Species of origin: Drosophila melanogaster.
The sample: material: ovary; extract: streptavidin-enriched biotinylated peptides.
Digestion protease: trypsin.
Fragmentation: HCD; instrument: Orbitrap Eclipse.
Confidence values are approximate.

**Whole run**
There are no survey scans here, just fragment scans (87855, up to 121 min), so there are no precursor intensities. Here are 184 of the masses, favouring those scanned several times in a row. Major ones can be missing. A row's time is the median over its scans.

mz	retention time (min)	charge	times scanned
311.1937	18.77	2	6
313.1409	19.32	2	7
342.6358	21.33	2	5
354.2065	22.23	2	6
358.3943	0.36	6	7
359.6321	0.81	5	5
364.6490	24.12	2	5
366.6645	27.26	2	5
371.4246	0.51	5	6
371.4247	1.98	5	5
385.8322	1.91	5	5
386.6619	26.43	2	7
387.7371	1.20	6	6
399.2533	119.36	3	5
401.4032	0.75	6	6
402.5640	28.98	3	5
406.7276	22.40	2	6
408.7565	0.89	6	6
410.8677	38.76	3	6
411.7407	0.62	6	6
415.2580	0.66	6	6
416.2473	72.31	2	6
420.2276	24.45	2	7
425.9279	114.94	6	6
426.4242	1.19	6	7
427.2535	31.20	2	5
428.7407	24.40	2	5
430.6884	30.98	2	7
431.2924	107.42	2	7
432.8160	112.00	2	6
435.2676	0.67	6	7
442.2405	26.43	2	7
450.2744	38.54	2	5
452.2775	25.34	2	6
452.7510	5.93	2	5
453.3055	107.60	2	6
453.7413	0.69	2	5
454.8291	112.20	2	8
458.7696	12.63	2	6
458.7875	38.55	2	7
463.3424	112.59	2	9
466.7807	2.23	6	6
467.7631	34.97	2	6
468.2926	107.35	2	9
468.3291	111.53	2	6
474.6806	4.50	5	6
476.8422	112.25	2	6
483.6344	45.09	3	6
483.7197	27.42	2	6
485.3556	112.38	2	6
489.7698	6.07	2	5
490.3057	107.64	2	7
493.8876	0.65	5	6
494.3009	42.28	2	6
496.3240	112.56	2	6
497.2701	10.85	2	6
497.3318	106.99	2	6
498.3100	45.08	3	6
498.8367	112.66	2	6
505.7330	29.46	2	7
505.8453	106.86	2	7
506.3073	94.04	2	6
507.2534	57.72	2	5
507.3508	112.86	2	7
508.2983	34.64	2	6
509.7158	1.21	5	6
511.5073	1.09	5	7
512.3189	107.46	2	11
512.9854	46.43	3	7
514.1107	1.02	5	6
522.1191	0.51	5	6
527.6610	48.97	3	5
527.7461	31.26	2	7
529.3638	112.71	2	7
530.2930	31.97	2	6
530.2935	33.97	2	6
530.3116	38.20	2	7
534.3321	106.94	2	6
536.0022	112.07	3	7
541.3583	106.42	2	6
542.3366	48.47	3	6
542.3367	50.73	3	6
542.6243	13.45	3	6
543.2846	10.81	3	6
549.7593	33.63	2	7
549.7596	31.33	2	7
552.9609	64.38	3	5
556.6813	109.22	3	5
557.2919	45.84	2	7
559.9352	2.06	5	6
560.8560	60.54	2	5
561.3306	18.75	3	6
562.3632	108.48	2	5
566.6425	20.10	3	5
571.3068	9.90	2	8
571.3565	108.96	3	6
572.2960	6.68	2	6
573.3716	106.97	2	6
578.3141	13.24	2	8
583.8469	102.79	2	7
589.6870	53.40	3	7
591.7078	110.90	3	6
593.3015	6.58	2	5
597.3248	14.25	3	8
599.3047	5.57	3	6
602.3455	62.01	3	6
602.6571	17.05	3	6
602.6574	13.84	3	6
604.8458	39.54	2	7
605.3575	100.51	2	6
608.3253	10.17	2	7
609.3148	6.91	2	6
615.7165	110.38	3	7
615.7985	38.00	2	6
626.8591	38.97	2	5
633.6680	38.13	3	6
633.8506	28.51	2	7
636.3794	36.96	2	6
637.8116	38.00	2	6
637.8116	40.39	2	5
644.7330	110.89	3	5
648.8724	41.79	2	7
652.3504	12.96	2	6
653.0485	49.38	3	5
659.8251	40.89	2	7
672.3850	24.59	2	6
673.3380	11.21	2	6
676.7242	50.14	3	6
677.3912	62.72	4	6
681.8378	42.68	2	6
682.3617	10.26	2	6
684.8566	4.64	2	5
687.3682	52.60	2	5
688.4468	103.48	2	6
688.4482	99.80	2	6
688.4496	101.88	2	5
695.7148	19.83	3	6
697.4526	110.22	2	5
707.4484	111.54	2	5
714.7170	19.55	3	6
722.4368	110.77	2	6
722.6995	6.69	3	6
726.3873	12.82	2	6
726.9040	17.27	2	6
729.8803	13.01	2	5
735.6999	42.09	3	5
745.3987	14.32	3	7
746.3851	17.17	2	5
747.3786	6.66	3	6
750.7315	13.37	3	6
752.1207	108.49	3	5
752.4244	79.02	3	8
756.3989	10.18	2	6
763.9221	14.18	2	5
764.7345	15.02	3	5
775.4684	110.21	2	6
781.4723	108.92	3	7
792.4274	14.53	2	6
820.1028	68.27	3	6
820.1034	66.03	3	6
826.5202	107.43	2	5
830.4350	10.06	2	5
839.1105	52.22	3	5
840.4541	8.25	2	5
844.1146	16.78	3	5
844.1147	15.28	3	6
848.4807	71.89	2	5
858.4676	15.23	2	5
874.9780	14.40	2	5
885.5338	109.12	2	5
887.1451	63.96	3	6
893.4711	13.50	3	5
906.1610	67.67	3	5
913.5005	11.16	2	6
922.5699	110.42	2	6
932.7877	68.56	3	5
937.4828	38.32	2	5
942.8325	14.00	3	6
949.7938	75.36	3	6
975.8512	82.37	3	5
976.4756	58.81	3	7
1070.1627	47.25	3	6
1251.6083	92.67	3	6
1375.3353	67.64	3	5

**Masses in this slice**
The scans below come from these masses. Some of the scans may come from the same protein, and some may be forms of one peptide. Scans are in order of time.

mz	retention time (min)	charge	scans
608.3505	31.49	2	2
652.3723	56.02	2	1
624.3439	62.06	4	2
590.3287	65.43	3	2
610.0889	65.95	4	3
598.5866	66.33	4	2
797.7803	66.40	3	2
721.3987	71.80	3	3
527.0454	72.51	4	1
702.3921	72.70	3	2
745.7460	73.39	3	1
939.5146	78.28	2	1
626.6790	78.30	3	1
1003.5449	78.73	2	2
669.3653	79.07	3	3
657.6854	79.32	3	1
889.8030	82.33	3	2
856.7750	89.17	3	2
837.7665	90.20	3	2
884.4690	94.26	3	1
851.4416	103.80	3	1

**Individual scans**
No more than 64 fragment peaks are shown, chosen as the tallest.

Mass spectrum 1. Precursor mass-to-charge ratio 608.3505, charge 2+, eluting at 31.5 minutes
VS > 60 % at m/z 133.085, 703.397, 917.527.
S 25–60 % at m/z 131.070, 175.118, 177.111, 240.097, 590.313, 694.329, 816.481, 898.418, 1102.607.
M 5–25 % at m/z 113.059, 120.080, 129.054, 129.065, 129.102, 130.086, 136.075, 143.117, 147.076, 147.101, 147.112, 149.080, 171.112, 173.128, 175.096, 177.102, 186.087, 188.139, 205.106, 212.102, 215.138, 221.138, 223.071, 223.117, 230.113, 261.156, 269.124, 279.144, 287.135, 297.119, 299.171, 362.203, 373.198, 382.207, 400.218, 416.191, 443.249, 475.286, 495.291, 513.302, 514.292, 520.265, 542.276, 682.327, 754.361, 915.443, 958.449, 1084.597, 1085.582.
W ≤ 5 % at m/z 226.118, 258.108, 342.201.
Interpretation: IGQTLIDLTNK (confidence 99%)
Source protein: Vitellogenin-3 (Yp3, P06607)
Labelled peaks: y1-18 129.102, y1-17 130.086, a2 143.117, y1 147.112, b2 171.112, GQ internal 186.087, QT-18 internal 212.102, TL internal 215.138, QT internal 230.113, y2 261.156, GQT-18 internal 269.124, GQT internal 287.135, b3 299.171, LID internal 342.201, y3 362.203, b4-18 382.207, b4 400.218, TLID internal 443.249, y4 475.286, b5-18 495.291, b5 513.302, y9-18^2 514.292, y5 590.313, y6 703.397, y7 816.481, y8 917.527, y10-18 1084.597, y10-17 1085.582, y10 1102.607

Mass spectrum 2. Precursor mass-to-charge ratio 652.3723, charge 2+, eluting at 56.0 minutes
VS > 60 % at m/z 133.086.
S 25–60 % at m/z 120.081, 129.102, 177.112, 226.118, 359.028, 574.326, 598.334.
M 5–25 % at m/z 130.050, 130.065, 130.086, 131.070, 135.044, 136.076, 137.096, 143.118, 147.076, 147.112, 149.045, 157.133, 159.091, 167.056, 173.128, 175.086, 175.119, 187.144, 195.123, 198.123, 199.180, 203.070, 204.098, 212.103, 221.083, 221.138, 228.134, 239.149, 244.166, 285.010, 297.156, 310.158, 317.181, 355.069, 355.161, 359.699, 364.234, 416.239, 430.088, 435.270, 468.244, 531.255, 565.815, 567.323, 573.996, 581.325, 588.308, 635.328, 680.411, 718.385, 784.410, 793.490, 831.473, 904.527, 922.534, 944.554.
Interpretation: GVPQEIIHLIGQ (confidence 99%)
Source protein: Vitellogenin-3 (Yp3, P06607)
Labelled peaks: a2 129.102, y1-17 130.050, y1 147.076, y2 204.098, y3 317.181, y10-17^2 565.815, y5 567.323, y10^2 574.326, y6 680.411, y7 793.490, y8-18 904.527, y8 922.534

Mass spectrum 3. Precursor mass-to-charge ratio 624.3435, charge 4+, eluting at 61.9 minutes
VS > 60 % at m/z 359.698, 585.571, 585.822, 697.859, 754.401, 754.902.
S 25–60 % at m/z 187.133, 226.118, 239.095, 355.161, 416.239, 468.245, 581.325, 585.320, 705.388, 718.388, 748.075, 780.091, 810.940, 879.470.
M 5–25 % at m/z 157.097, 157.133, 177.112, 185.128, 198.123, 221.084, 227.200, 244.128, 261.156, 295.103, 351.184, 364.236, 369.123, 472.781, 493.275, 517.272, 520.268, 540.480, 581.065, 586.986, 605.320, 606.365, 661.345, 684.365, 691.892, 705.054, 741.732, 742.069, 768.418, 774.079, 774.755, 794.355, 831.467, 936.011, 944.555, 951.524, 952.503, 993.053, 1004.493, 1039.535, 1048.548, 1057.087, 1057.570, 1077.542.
Interpretation: GVPQEIIHLIGQGISAH[Carbamidomethyl]VAGAAGNK (confidence 70%) or something else (confidence 30%)
Source protein: Vitellogenin-3 (Yp3, P06607), if the peptide is right
Labelled peaks: b2 157.097, y2-17 244.128, y2 261.156, PQE internal 355.161, IIH internal 364.236, y10-17^2 468.245, EIIH internal 493.275, y6 517.272, y11^2 520.268, PQEII internal 581.325, y23^4 585.320, y23^4 iso1 585.571, y23^4 iso2 585.822, y13^2 605.320, y15^2 697.859, y21^3 705.054, y21^3 iso1 705.388, PQEIIH internal 718.388, y16^2 754.401, y16^2 iso1 754.902, y23^3 780.091, y17^2 810.940, y18^2 879.470, y19^2 936.011, y10 952.503, y11 1039.535, y21^2 1057.087

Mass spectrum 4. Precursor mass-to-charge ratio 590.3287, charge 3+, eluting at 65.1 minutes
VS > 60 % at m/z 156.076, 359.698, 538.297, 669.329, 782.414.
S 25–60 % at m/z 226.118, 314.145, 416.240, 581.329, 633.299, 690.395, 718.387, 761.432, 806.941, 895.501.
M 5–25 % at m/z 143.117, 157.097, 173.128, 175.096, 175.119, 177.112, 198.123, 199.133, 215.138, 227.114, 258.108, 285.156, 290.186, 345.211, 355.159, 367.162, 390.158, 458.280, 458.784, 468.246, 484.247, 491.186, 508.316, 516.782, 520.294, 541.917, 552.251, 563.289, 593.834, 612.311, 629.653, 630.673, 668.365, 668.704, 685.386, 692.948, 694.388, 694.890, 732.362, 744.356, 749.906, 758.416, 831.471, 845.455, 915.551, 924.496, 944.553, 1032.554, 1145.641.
Against scan 2, the neutral mass is about 465.23 Da heavier. Shifted by that mass: scan 2's y1 to 612.311 (y6 here), y2 to 669.329 (y7 here), y3 to 782.414 (y8 here), y5 to 1032.554 (y10 here), y6 to 1145.641 (y11 here).
Interpretation: GVPQEIIHLIGQGISAH (confidence 99%)
Source protein: Vitellogenin-3 (Yp3, P06607)
Labelled peaks: y1 156.076, b2 157.097, y2 227.114, y3 314.145, PQE internal 355.159, PQEI internal 468.246, y5 484.247, y10^2 516.782, y15^3 538.297, PQEII internal 581.329, y6 612.311, y7 669.329, y13-18^2 685.386, y13^2 694.388, y13^2 iso1 694.890, PQEIIH internal 718.387, y14-17^2 749.906, y14^2 758.416, y8 782.414, y15^2 806.941, y9 895.501, y10 1032.554, y11 1145.641

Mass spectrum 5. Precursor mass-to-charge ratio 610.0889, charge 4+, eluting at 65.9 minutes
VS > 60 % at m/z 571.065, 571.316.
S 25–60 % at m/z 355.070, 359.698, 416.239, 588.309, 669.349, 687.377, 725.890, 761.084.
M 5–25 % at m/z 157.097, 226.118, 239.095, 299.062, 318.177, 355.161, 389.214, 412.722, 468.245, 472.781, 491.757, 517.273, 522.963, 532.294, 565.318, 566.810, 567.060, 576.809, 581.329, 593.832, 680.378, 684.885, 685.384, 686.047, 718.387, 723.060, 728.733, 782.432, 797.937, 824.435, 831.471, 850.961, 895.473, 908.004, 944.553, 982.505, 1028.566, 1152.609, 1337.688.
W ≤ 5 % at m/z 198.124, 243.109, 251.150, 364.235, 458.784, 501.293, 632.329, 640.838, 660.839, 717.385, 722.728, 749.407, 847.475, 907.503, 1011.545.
Relative to scan 4, the neutral mass is about 668.36 Da heavier. Shared peaks include scan 4's b2. Shifted by that mass: scan 4's y1 to 824.435 (y9 here), y2 to 895.473 (y10 here), y3 to 982.505 (y11 here), y5 to 1152.609 (y13 here), y7 to 1337.688 (y15 here).
Interpretation: GVPQEIIHLIGQGISAHVAGAAGNK (confidence 99%)
Source protein: Vitellogenin-3 (Yp3, P06607)
Labelled peaks: b2 157.097, PQ-28 internal 198.124, PQ internal 226.118, GQG internal 243.109, IH internal 251.150, y3 318.177, PQE internal 355.161, IIH internal 364.235, y4 389.214, y9^2 412.722, PQEI internal 468.245, y11^2 491.757, y6 517.273, y23^4 571.065, y23^4 iso1 571.316, y13^2 576.809, PQEII internal 581.329, y7 588.309, y14-17^2 632.329, y14^2 640.838, y15-17^2 660.839, y15^2 669.349, y21^3 686.047, y8 687.377, PQEIIH internal 718.387, y16^2 725.890, y22^3 728.733, y23^3 761.084, y17^2 782.432, y9 824.435, y18^2 850.961, y10 895.473, y19^2 907.503, y19^2 iso1 908.004, y11 982.505, y21^2 1028.566, y13 1152.609, y15 1337.688

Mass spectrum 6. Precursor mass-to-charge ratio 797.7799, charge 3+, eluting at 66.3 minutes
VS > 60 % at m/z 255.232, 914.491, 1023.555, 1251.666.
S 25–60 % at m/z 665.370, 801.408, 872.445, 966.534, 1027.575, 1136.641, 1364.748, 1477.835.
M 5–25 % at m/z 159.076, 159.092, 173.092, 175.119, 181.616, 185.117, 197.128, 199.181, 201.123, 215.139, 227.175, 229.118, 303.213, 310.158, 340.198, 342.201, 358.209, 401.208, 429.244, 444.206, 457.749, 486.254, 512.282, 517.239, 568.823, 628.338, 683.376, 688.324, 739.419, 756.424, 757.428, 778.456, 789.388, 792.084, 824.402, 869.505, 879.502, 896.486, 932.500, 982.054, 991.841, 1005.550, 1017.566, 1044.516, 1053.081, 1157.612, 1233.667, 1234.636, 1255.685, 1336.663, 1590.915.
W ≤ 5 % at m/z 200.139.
Interpretation: SAKAASGDLIIIDLGSTLTNFKR (confidence 99%)
Source protein: Vitellogenin-3 (Yp3, P06607)
Labelled peaks: b2 159.076, y1 175.119, TL-18 internal 197.128, LI-28 internal 199.181, AK internal 200.139, DL-28 internal 201.123, TL internal 215.139, LI internal 227.175, DL internal 229.118, y2 303.213, b4-18 340.198, DLI internal 342.201, b4 358.209, b9^2 401.208, b5 429.244, b10^2 457.749, y9^2 512.282, y10^2 568.823, y5 665.370, b8 688.324, y13^2 739.419, y6 778.456, b9 801.408, y7 879.502, b10-18 896.486, b10 914.491, y8 966.534, y9-18 1005.550, y19^2 1017.566, y9 1023.555, b11 1027.575, y20^2 1053.081, y10 1136.641, y11-18 1233.667, y11-17 1234.636, y11 1251.666, b13 1255.685, y12 1364.748, y13 1477.835, y14 1590.915

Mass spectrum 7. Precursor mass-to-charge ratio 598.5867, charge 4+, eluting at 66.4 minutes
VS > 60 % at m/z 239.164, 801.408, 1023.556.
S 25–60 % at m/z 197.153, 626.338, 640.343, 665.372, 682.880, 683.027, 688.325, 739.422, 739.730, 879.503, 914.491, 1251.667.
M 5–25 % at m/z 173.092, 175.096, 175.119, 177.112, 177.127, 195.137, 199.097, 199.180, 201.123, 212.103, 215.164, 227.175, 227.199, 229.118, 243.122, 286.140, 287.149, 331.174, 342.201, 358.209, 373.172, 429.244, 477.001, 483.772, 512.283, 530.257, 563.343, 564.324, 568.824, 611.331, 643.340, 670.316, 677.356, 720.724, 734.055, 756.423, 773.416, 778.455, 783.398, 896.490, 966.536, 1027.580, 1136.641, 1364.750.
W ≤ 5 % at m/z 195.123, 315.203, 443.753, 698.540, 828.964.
The same neutral mass as scan 6, at another charge and at about the same time. Recurring here: scan 6's y8, y9, y9^2, y10, y10^2, y11, y12 and y13^2.
Interpretation: SAKAASGDLIIIDLGSTLTNFKR (confidence 99%)
Source protein: Vitellogenin-3 (Yp3, P06607)
Labelled peaks: y1 175.119, LI-28 internal 199.180, DL-28 internal 201.123, LI internal 227.175, DL internal 229.118, GDL internal 286.140, b7^2 287.149, DLI internal 342.201, b4 358.209, SGDL internal 373.172, b5 429.244, y8^2 483.772, y9^2 512.283, y4 564.324, y10^2 568.824, y11^2 626.338, y5 665.372, b8-18 670.316, y12^2 682.880, b8 688.325, y13^2 739.422, a9 773.416, y6 778.455, b9-18 783.398, b9 801.408, y7 879.503, b10-18 896.490, b10 914.491, y8 966.536, y9 1023.556, b11 1027.580, y10 1136.641, y11 1251.667, y12 1364.750

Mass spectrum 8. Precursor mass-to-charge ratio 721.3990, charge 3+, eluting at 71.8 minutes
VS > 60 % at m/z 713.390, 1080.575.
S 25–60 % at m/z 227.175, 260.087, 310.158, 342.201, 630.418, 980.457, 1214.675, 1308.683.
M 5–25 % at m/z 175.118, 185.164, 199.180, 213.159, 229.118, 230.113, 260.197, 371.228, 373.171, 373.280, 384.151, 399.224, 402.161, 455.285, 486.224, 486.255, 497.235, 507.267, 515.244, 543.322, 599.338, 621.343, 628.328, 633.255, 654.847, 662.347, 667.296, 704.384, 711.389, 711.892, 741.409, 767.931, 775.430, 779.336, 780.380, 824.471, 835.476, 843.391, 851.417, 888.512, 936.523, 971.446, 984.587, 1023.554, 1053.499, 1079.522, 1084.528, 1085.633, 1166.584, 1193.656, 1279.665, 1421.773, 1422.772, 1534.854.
Interpretation: AASGDLIIIDLGSTLTNFK[Carbamidomethyl]R (confidence 70%) or something else (confidence 30%)
Source protein: Vitellogenin-3 (Yp3, P06607), if the peptide is right
Labelled peaks: y1 175.118, b3 230.113, SGD internal 260.087, DLI internal 342.201, SGDL internal 373.171, b5-18 384.151, GDLI internal 399.224, b5 402.161, DLII internal 455.285, b6-18 497.235, b6 515.244, y4 621.343, b7 628.328, y11^2 654.847, y5-18 704.384, y12^2 711.389, y12^2 iso1 711.892, b8 741.409, y13^2 767.931, y14^2 824.471, y6 835.476, y7 936.523, y8 1023.554, y9 1080.575, y10 1193.656, y11 1308.683, y12 1421.773, b15-18 1422.772, y13 1534.854

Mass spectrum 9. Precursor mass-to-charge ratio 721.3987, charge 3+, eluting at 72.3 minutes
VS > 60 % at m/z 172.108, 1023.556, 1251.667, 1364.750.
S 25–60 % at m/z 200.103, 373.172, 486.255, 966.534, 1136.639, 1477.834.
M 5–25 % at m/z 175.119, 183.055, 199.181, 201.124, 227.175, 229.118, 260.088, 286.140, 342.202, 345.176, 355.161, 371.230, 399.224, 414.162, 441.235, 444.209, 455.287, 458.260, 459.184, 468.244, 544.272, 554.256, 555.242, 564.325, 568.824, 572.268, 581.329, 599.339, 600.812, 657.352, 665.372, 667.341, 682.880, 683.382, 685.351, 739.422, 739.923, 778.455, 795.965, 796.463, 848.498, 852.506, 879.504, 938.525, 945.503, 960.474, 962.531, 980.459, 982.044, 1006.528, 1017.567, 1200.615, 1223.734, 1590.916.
Interpretation: [Carbamidomethyl]-AASGDLIIIDLGSTLTNFKR (confidence 35%) or something else (confidence 65%)
Source protein: Vitellogenin-3 (Yp3, P06607), if the peptide is right
Labelled peaks: a2 172.108, y1 175.119, LI-28 internal 199.181, b2 200.103, DL-28 internal 201.124, LI internal 227.175, DL internal 229.118, SGD internal 260.088, GDL internal 286.140, DLI internal 342.202, SGDL internal 373.172, GDLI internal 399.224, DLII internal 455.287, b5 459.184, a6 544.272, b6-18 554.256, y4 564.325, y10^2 568.824, b6 572.268, a7 657.352, y5 665.372, b7-18 667.341, y12^2 682.880, y12^2 iso1 683.382, b7 685.351, y13^2 739.422, y13^2 iso1 739.923, y6 778.455, y14^2 795.965, y14^2 iso1 796.463, y15^2 852.506, y7 879.504, y17^2 938.525, y8 966.534, y18^2 982.044, y9-17 1006.528, y19^2 1017.567, y9 1023.556, y10 1136.639, y11 1251.667, y12 1364.750, y13 1477.834, y14 1590.916

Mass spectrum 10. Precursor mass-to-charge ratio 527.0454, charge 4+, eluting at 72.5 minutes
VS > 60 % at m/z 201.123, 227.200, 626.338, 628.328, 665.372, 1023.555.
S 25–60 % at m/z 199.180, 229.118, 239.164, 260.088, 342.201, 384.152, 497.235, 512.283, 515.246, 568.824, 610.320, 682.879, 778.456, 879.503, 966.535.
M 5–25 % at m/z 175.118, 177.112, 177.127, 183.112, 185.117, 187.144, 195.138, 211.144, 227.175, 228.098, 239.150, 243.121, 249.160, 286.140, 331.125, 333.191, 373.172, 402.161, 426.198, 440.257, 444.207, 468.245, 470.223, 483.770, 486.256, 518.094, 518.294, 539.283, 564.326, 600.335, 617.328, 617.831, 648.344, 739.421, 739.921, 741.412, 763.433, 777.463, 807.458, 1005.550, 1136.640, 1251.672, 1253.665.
Compared with scan 7, the neutral mass is about 286.17 Da lighter. Recurring here: scan 7's y9, y9^2, y10, y10^2, y11, y11^2, y12^2 and y13^2. Shifted by that mass: that scan's b8 to 402.161 (b5 here), b9 to 515.246 (b6 here), b10 to 628.328 (b7 here), b11 to 741.412 (b8 here).
Interpretation: AASGDLIIIDLGSTLTNFKR (confidence 99%)
Source protein: Vitellogenin-3 (Yp3, P06607)
Labelled peaks: y1 175.118, LI-28 internal 199.180, DL-28 internal 201.123, LI internal 227.175, DL internal 229.118, SGD internal 260.088, GDL internal 286.140, ASGD internal 331.125, y5^2 333.191, DLI internal 342.201, SGDL internal 373.172, b5-18 384.152, b5 402.161, y7^2 440.257, y8^2 483.770, b6-18 497.235, y9^2 512.283, b6 515.246, y4 564.326, y10^2 568.824, a7 600.335, b7-18 610.320, y11-18^2 617.328, y11-18^2 iso1 617.831, y11^2 626.338, b7 628.328, y5-17 648.344, y5 665.372, y12^2 682.879, y13^2 739.421, y13^2 iso1 739.921, b8 741.412, y6 778.456, y7 879.503, y8 966.535, y9-18 1005.550, y9 1023.555, y10 1136.640, y11 1251.672

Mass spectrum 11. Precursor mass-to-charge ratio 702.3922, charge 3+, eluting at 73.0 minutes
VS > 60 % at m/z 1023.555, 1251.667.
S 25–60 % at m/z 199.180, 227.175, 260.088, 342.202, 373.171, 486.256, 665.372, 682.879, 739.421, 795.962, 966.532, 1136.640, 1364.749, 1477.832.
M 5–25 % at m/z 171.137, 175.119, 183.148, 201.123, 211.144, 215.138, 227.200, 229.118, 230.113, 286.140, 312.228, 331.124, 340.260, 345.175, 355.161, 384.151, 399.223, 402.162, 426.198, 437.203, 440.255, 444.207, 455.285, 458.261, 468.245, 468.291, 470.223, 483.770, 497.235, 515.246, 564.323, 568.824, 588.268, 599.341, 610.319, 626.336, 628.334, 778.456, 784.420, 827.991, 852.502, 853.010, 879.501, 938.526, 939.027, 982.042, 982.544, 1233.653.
Same neutral mass as scan 10, in a different charge state and at about the same time. Shared peaks include scan 10's y8^2, y9, y10, y10^2, y11, y11^2, y12^2 and y13^2.
Interpretation: AASGDLIIIDLGSTLTNFKR (confidence 99%)
Source protein: Vitellogenin-3 (Yp3, P06607)
Labelled peaks: y1 175.119, LI-28 internal 199.180, DL-28 internal 201.123, TL internal 215.138, LI internal 227.175, DL internal 229.118, b3 230.113, SGD internal 260.088, GDL internal 286.140, ASGD internal 331.124, LII internal 340.260, DLI internal 342.202, SGDL internal 373.171, b5-18 384.151, GDLI internal 399.223, b5 402.162, y7^2 440.255, DLII internal 455.285, y8^2 483.770, b6-18 497.235, b6 515.246, y4 564.323, y10^2 568.824, b7-18 610.319, y11^2 626.336, b7 628.334, y5 665.372, y12^2 682.879, y13^2 739.421, y6 778.456, y14^2 795.962, y15^2 852.502, y15^2 iso1 853.010, y7 879.501, y17^2 938.526, y17^2 iso1 939.027, y8 966.532, y18^2 982.042, y18^2 iso1 982.544, y9 1023.555, y10 1136.640, y11-18 1233.653, y11 1251.667, y12 1364.749, y13 1477.832

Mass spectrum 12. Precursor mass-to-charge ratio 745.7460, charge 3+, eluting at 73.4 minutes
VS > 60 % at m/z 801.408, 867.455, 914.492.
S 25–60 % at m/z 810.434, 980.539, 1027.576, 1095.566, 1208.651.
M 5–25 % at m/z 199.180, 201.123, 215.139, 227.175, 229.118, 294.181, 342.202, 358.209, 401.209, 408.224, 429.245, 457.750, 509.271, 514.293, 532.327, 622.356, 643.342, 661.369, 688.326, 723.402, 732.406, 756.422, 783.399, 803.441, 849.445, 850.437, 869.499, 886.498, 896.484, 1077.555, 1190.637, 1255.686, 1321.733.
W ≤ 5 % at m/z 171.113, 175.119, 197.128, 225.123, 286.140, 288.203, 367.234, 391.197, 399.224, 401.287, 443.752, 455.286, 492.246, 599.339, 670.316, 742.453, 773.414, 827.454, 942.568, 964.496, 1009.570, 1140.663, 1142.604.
Compared with scan 7, this peptide measures about 156.10 Da lighter. The peaks in common include scan 7's b4, b5, b8, b9, b10 and b11. Shifted by that mass: that scan's y4 to 408.224 (y3 here), y5 to 509.271 (y4 here), y6 to 622.356 (y5 here), y7 to 723.402 (y6 here), y8 to 810.434 (y7 here).
Interpretation: SAKAASGDLIIIDLGSTLTNFK (confidence 99%)
Source protein: Vitellogenin-3 (Yp3, P06607)
Labelled peaks: LG internal 171.113, TL-18 internal 197.128, LI-28 internal 199.180, DL-28 internal 201.123, TL internal 215.139, LI internal 227.175, DL internal 229.118, GDL internal 286.140, y2 294.181, DLI internal 342.202, b4 358.209, y3-17 391.197, GDLI internal 399.224, b9^2 401.209, y3 408.224, b5 429.245, DLII internal 455.286, b10^2 457.750, y4-17 492.246, y4 509.271, b11^2 514.293, y5 622.356, y12^2 661.369, b8-18 670.316, b8 688.326, y6 723.402, a9 773.414, b9-18 783.399, b9 801.408, y7 810.434, y8-18 849.445, y8 867.455, a10 886.498, b10-18 896.484, b10 914.492, y9 980.539, b11-18 1009.570, b11 1027.576, y10-18 1077.555, y10 1095.566, b12 1140.663, y11-18 1190.637, y11 1208.651, b13 1255.686, y12 1321.733
Probable second peptide in the scan: ELGITESFAVKRQVLMSASEAAEMILR/4 at m/z 745.65, with y1 175.119, y2 288.203, y3 401.287, y4 532.327, y6 732.406, y7 803.441

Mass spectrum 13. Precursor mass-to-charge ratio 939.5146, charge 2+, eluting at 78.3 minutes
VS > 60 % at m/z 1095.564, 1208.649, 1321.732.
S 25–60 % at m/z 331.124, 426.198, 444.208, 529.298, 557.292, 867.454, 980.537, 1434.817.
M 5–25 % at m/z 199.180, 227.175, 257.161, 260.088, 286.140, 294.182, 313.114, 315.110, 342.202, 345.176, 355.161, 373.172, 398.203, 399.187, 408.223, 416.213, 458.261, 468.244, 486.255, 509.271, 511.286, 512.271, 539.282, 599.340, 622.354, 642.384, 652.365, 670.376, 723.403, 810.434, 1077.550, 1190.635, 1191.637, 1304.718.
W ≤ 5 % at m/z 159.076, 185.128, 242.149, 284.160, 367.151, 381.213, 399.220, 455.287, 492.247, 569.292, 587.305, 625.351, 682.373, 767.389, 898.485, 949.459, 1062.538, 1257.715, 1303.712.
Compared with scan 12, this peptide measures about 357.20 Da lighter. Recurring here: that scan's y5, y6, y7, y8, y9, y10, y11 and y12. Moved by the same mass: scan 12's b8 to 331.124 (b4 here), b9 to 444.208 (b5 here), b10 to 557.292 (b6 here), b11 to 670.376 (b7 here), b13 to 898.485 (b9 here).
Interpretation: ASGDLIIIDLGSTLTNFK (confidence 99%)
Source protein: Vitellogenin-3 (Yp3, P06607)
Labelled peaks: b2 159.076, LI-28 internal 199.180, LI internal 227.175, SGD internal 260.088, GDL internal 286.140, y2 294.182, b4-18 313.114, b4 331.124, DLI internal 342.202, SGDL internal 373.172, GDLI internal 399.220, y3 408.223, a5 416.213, b5-18 426.198, b5 444.208, DLII internal 455.287, y4-17 492.247, y4 509.271, a6 529.298, b6-18 539.282, b6 557.292, y5 622.354, a7 642.384, b7-18 652.365, b7 670.376, y6 723.403, y7 810.434, y8 867.454, b9 898.485, y9 980.537, y10-18 1077.550, y10 1095.564, y11-18 1190.635, y11-18 iso1 1191.637, y11 1208.649, y12-18 1303.712, y12-17 1304.718, y12 1321.732, y13 1434.817

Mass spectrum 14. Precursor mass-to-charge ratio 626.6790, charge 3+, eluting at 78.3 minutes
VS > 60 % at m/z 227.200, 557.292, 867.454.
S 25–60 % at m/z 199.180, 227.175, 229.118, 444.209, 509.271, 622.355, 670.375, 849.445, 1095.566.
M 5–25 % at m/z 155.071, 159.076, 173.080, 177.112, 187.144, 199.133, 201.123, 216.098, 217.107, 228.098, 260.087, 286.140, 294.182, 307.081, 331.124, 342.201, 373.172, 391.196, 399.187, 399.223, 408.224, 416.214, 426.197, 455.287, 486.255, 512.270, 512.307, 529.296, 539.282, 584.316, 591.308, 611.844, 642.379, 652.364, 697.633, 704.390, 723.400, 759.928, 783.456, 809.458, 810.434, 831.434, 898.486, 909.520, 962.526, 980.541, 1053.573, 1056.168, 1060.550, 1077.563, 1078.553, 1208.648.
The same neutral mass as scan 13, in a different charge state and at about the same time. Recurring here: that scan's y4, y5, y6, y7, y8, y9, y10 and y11.
Interpretation: ASGDLIIIDLGSTLTNFK (confidence 99%)
Source protein: Vitellogenin-3 (Yp3, P06607)
Labelled peaks: b2 159.076, LI-28 internal 199.180, DL-28 internal 201.123, b3 216.098, LI internal 227.175, DL internal 229.118, SGD internal 260.087, GDL internal 286.140, y2 294.182, b4 331.124, DLI internal 342.201, SGDL internal 373.172, y3-17 391.196, GDLI internal 399.223, y3 408.224, a5 416.214, b5-18 426.197, b5 444.209, DLII internal 455.287, y4 509.271, a6 529.296, b6-18 539.282, b6 557.292, y5 622.355, a7 642.379, b7-18 652.364, b7 670.375, y6 723.400, b8 783.456, y7 810.434, y8-18 849.445, y8 867.454, b9 898.486, y9-18 962.526, y9 980.541, y10-18 1077.563, y10 1095.566, y11 1208.648

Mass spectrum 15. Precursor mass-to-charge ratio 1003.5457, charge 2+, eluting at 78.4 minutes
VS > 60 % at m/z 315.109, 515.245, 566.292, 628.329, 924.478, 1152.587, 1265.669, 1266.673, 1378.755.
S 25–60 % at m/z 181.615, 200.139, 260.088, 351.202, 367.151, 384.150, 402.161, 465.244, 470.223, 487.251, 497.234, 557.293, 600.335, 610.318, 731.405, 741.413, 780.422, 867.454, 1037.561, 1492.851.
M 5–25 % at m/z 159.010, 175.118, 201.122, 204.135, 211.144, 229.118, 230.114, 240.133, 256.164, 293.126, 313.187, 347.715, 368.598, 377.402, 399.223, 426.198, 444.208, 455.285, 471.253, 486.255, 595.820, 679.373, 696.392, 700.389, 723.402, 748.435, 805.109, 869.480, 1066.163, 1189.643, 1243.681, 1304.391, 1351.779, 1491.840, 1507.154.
Interpretation: no peptide assigned

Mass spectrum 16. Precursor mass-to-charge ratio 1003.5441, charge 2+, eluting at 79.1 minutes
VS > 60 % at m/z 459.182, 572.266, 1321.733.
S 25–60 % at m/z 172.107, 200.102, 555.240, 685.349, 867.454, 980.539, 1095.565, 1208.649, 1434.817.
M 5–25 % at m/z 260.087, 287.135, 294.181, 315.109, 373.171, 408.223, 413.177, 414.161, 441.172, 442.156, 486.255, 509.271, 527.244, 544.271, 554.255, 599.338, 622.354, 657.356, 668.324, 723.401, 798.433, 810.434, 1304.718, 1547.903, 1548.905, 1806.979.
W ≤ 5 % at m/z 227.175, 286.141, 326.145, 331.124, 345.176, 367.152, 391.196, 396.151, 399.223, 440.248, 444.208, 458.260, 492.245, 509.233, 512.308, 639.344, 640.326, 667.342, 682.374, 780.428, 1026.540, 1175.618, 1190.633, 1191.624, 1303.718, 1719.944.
Interpretation: no reliable match

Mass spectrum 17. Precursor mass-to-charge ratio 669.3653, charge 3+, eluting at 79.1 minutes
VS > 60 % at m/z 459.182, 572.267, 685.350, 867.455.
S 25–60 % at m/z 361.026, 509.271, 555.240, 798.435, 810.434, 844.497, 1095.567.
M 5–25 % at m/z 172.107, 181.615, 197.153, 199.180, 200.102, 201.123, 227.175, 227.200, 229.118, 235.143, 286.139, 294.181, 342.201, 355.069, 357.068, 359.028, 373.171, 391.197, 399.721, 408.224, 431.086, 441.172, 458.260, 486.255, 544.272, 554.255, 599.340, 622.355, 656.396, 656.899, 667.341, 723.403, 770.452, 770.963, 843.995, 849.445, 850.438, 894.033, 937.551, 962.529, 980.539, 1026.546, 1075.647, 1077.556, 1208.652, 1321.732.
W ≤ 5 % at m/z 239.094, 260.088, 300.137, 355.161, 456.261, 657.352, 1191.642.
Against scan 14, this peptide measures about 128.06 Da heavier. Shared peaks include that scan's y4, y5, y6, y7, y8, y9, y10 and y11. Moved by the same mass: scan 14's b4 to 459.182 (b5 here), b5 to 572.267 (b6 here), b6 to 685.350 (b7 here), b7 to 798.435 (b8 here), b9 to 1026.546 (b10 here).
Interpretation: [Carbamidomethyl]-AASGDLIIIDLGSTLTNFK (confidence 55%) or something else (confidence 45%)
Source protein: Vitellogenin-3 (Yp3, P06607), if the peptide is right
Labelled peaks: a2 172.107, LI-28 internal 199.180, b2 200.102, DL-28 internal 201.123, LI internal 227.175, DL internal 229.118, SGD internal 260.088, GDL internal 286.139, y2 294.181, DLI internal 342.201, SGDL internal 373.171, y3-17 391.197, y3 408.224, b5-18 441.172, b5 459.182, y4 509.271, a6 544.272, b6-18 554.255, b6 572.267, y5 622.355, a7 657.352, b7-18 667.341, b7 685.350, y6 723.403, b8 798.435, y7 810.434, y8-18 849.445, y8 867.455, y9-18 962.529, y9 980.539, b10 1026.546, y10-18 1077.556, y10 1095.567, y11 1208.652, y12 1321.732

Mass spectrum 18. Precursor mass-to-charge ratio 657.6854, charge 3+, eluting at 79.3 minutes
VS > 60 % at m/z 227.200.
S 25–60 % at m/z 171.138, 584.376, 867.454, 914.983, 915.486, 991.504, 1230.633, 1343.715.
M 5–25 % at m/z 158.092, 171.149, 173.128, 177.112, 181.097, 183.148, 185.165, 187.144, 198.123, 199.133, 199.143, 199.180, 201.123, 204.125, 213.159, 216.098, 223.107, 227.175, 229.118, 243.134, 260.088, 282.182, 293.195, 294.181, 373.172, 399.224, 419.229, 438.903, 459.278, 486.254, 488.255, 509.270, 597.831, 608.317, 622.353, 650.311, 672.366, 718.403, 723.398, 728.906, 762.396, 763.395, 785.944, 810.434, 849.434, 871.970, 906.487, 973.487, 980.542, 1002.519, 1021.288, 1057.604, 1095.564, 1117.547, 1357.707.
Relative to scan 14, this peptide measures about 93.02 Da heavier. Recurring here: that scan's y2, y4, y5, y6, y7, y8 and y9. Moved by the same mass: that scan's b9 to 991.504 (b10 here).
Interpretation: AASGDLIIIDLGSTLTNFK, carrying a sodium ion in place of a proton (+21.982 Da) at an undetermined site (confidence 90%)
Source protein: Vitellogenin-3 (Yp3, P06607)
Labelled peaks: ASG internal 216.098, SGD internal 260.088, y2 294.181, SGDL internal 373.172, GDLI internal 399.224, y4 509.270, y5 622.353, y12^2 672.366, y6 723.398, y13^2 728.906, y7 810.434, y8 867.454, y17^2 914.983, y17^2 iso1 915.486, b10-18 973.487, y9 980.542, b10 991.504, y10 1117.547, y11 1230.633, y12 1343.715

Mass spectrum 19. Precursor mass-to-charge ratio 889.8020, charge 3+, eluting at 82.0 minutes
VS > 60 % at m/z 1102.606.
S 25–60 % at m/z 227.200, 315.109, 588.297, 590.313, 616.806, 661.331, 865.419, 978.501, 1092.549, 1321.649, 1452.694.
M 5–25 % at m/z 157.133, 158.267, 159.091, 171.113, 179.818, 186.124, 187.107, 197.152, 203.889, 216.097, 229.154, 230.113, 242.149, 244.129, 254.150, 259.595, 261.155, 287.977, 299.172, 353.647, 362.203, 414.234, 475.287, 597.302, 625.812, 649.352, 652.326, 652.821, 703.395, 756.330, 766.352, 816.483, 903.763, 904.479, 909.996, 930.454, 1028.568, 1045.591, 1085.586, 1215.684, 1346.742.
Compared with scan 1, the neutral mass is about 1451.70 Da heavier. Recurring here: that scan's y2, y3, y4, y5, y6, y7 and y10.
Interpretation: RYAM[Oxidation]LDVLNTGAMIGQTLIDLTNK (confidence 99%)
Source protein: Vitellogenin-3 (Yp3, P06607)
Labelled peaks: IG internal 171.113, NT internal 216.097, QT internal 230.113, y2-17 244.129, y2 261.155, IGQ internal 299.172, y3 362.203, y4 475.287, b10-18^2 588.297, y5 590.313, b10^2 597.302, b11-18^2 616.806, b11^2 625.812, b12-18^2 652.326, b12-17^2 652.821, b12^2 661.331, y6 703.395, b6 766.352, y7 816.483, b7 865.419, b8 978.501, y9-17 1028.568, y9 1045.591, y10-17 1085.586, b9 1092.549, y10 1102.606, y11 1215.684, b12 1321.649, y12 1346.742, b13 1452.694

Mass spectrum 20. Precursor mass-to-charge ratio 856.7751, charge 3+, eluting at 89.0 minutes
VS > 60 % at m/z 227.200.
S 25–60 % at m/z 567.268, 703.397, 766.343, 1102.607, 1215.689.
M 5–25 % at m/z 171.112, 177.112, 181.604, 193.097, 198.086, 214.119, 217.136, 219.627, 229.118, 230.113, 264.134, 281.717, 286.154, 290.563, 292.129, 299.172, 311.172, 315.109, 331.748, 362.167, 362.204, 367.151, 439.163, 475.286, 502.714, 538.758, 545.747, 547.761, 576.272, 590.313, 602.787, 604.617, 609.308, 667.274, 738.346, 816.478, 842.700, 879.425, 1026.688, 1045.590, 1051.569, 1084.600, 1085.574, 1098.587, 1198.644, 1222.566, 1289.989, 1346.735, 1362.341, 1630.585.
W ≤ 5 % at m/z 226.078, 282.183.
Compared with scan 19, the neutral mass is about 99.08 Da lighter. The peaks in common include scan 19's y4, y5, y6, y7, y9, y10, y11 and y12. Moved by the same mass: scan 19's b6 to 667.274 (b5 here), b7 to 766.343 (b6 here), b8 to 879.425 (b7 here), b12 to 1222.566 (b11 here).
Interpretation: [Carbamidomethyl]-YAM[Oxidation]LDVLNTGAMIGQTLIDLTNK (confidence 70%) or something else (confidence 30%)
Source protein: Vitellogenin-3 (Yp3, P06607), if the peptide is right
Labelled peaks: IG internal 171.112, y3^2 181.604, a1 193.097, LD internal 229.118, QT internal 230.113, a2 264.134, b2 292.129, IGQ internal 299.172, y3 362.204, b3 439.163, y4 475.286, y5 590.313, b5 667.274, y6 703.397, a6 738.346, b6 766.343, y7 816.478, b7 879.425, y9 1045.590, y10-18 1084.600, y10-17 1085.574, y10 1102.607, y11 1215.689, b11 1222.566, y12 1346.735

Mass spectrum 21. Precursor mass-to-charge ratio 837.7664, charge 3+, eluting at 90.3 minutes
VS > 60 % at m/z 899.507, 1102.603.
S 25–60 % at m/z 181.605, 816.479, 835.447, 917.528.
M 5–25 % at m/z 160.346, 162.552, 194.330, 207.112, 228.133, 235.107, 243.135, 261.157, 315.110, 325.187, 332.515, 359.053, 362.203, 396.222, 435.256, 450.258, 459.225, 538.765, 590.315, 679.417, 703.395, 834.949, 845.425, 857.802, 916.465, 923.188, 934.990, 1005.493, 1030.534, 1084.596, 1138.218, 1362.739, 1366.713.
Interpretation: YAMLDVLNTGAM[Oxidation]IGQTLIDLTNK (confidence 45%) or YAM[Oxidation]LDVLNTGAMIGQTLIDLTNK (confidence 40%)
Positional isomers that this scan does not fully resolve.
Source protein: Vitellogenin-3 (Yp3, P06607)
Labelled peaks under the best match: y3^2 181.605, a2 207.112, LN internal 228.133, b2 235.107, y2 261.157, y3 362.203, y8-18^2 450.258, MLDV internal 459.225, y5 590.315, y6 703.395, y7 816.479, y8-18 899.507, y8 917.528, y10-18 1084.596, y10 1102.603, y12 1362.739

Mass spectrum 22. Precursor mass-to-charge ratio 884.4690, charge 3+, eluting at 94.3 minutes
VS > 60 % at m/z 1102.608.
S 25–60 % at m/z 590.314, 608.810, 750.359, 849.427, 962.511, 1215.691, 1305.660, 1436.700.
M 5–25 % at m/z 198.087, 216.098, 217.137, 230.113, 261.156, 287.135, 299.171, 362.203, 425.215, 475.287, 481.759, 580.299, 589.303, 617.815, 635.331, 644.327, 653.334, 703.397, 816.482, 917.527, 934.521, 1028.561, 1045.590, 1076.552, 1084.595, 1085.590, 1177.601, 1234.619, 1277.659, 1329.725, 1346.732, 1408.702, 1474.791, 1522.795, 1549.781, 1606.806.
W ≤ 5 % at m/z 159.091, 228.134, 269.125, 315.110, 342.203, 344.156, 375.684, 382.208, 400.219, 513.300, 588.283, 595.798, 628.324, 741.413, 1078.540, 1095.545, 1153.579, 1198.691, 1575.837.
Relative to scan 19, this peptide measures about 16.00 Da lighter. Recurring here: that scan's y4, y5, y6, y7, y9, y10, y11 and y12. Shifted by that mass, divided by the ion's charge: that scan's b6 to 750.359, b7 to 849.427, b8 to 962.511, b9 to 1076.552, b10^2 to 589.303.
Interpretation: RYAMLDVLNTGAMIGQTLIDLTNK (confidence 99%)
Source protein: Vitellogenin-3 (Yp3, P06607)
Labelled peaks: NT-18 internal 198.087, NT internal 216.098, LN internal 228.134, QT internal 230.113, y2 261.156, GQT-18 internal 269.125, GQT internal 287.135, IGQ internal 299.171, LID internal 342.203, NTGA internal 344.156, y3 362.203, b6^2 375.684, IGQT internal 400.219, b7^2 425.215, y4 475.287, b8^2 481.759, b10-18^2 580.299, b10^2 589.303, y5 590.314, b11-18^2 608.810, b11^2 617.815, b5 635.331, b12-18^2 644.327, b12^2 653.334, y6 703.397, b6 750.359, y7 816.482, b7 849.427, y8 917.527, a8 934.521, b8 962.511, y9-17 1028.561, y9 1045.590, b9 1076.552, y10-18 1084.595, y10-17 1085.590, y10 1102.608, b10 1177.601, y11 1215.691, b11 1234.619, a12 1277.659, b12 1305.660, y12 1346.732, a13 1408.702, b13 1436.700, y14 1474.791, b14 1549.781, y15 1575.837, b15 1606.806

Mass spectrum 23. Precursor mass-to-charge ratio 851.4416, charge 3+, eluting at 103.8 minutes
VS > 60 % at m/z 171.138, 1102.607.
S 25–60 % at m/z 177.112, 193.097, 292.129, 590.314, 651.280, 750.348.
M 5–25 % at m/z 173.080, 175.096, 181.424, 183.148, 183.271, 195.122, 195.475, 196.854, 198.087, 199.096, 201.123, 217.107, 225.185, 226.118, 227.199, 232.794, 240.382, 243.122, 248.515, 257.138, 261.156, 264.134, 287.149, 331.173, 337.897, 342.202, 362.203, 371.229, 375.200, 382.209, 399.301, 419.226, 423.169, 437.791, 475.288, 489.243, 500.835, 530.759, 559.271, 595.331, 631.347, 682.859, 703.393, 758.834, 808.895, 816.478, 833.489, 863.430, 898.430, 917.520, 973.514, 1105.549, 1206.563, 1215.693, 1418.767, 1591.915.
Against scan 22, this peptide measures about 99.08 Da lighter. The peaks in common include that scan's y3, y4, y5, y6, y7, y8, y10 and y11. Shifted by that mass: scan 22's b6 to 651.280 (b5 here), b7 to 750.348 (b6 here), b8 to 863.430 (b7 here).
Interpretation: [Carbamidomethyl]-YAMLDVLNTGAMIGQTLIDLTNK (confidence 75%) or something else (confidence 25%)
Source protein: Vitellogenin-3 (Yp3, P06607), if the peptide is right
Labelled peaks: a1 193.097, y2 261.156, a2 264.134, y5-17^2 287.149, b2 292.129, LID internal 342.202, y3 362.203, b3 423.169, y4 475.288, y5 590.314, b5 651.280, y6 703.393, b6 750.348, y7 816.478, b7 863.430, y8 917.520, y10 1102.607, y11 1215.693

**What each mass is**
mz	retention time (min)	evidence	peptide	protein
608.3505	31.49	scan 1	IGQTLIDLTNK	Yp3
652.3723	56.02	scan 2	GVPQEIIHLIGQ	Yp3
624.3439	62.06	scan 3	GVPQEIIHLIGQGISAH[Carbamidomethyl]VAGAAGNK (uncertain)	Yp3, if the peptide is right
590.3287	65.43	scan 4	GVPQEIIHLIGQGISAH	Yp3
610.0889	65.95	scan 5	GVPQEIIHLIGQGISAHVAGAAGNK	Yp3
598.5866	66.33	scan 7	SAKAASGDLIIIDLGSTLTNFKR	Yp3
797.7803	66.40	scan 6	SAKAASGDLIIIDLGSTLTNFKR	Yp3
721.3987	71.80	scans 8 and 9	AASGDLIIIDLGSTLTNFK[Carbamidomethyl]R (uncertain)	Yp3, if the peptide is right
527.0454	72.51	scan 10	AASGDLIIIDLGSTLTNFKR	Yp3
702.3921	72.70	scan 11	AASGDLIIIDLGSTLTNFKR	Yp3
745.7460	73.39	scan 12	SAKAASGDLIIIDLGSTLTNFK	Yp3
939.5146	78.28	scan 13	ASGDLIIIDLGSTLTNFK	Yp3
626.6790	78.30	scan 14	ASGDLIIIDLGSTLTNFK	Yp3
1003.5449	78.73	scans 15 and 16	unknown	-
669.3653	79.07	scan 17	[Carbamidomethyl]-AASGDLIIIDLGSTLTNFK (uncertain)	Yp3, if the peptide is right
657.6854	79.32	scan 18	AASGDLIIIDLGSTLTNFK plus a sodium ion in place of a proton (+21.982 Da), site not determined	Yp3
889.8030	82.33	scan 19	RYAM[Oxidation]LDVLNTGAMIGQTLIDLTNK	Yp3
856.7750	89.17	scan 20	[Carbamidomethyl]-YAM[Oxidation]LDVLNTGAMIGQTLIDLTNK (uncertain)	Yp3, if the peptide is right
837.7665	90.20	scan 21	YAMLDVLNTGAM[Oxidation]IGQTLIDLTNK (site uncertain)	Yp3
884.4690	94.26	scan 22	RYAMLDVLNTGAMIGQTLIDLTNK	Yp3
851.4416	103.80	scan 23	[Carbamidomethyl]-YAMLDVLNTGAMIGQTLIDLTNK (uncertain)	Yp3, if the peptide is right

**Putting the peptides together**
- Scans 1, 2, 4, 5, 6, 7, 10, 11, 12, 13, 14, 18, 19, 21 and 22: 11 peptides of Vitellogenin-3 (Yp3, P06607). These scans cover residues 187-257 of its 420 residues. Scans 3, 8, 9, 17, 20 and 23 may belong here too.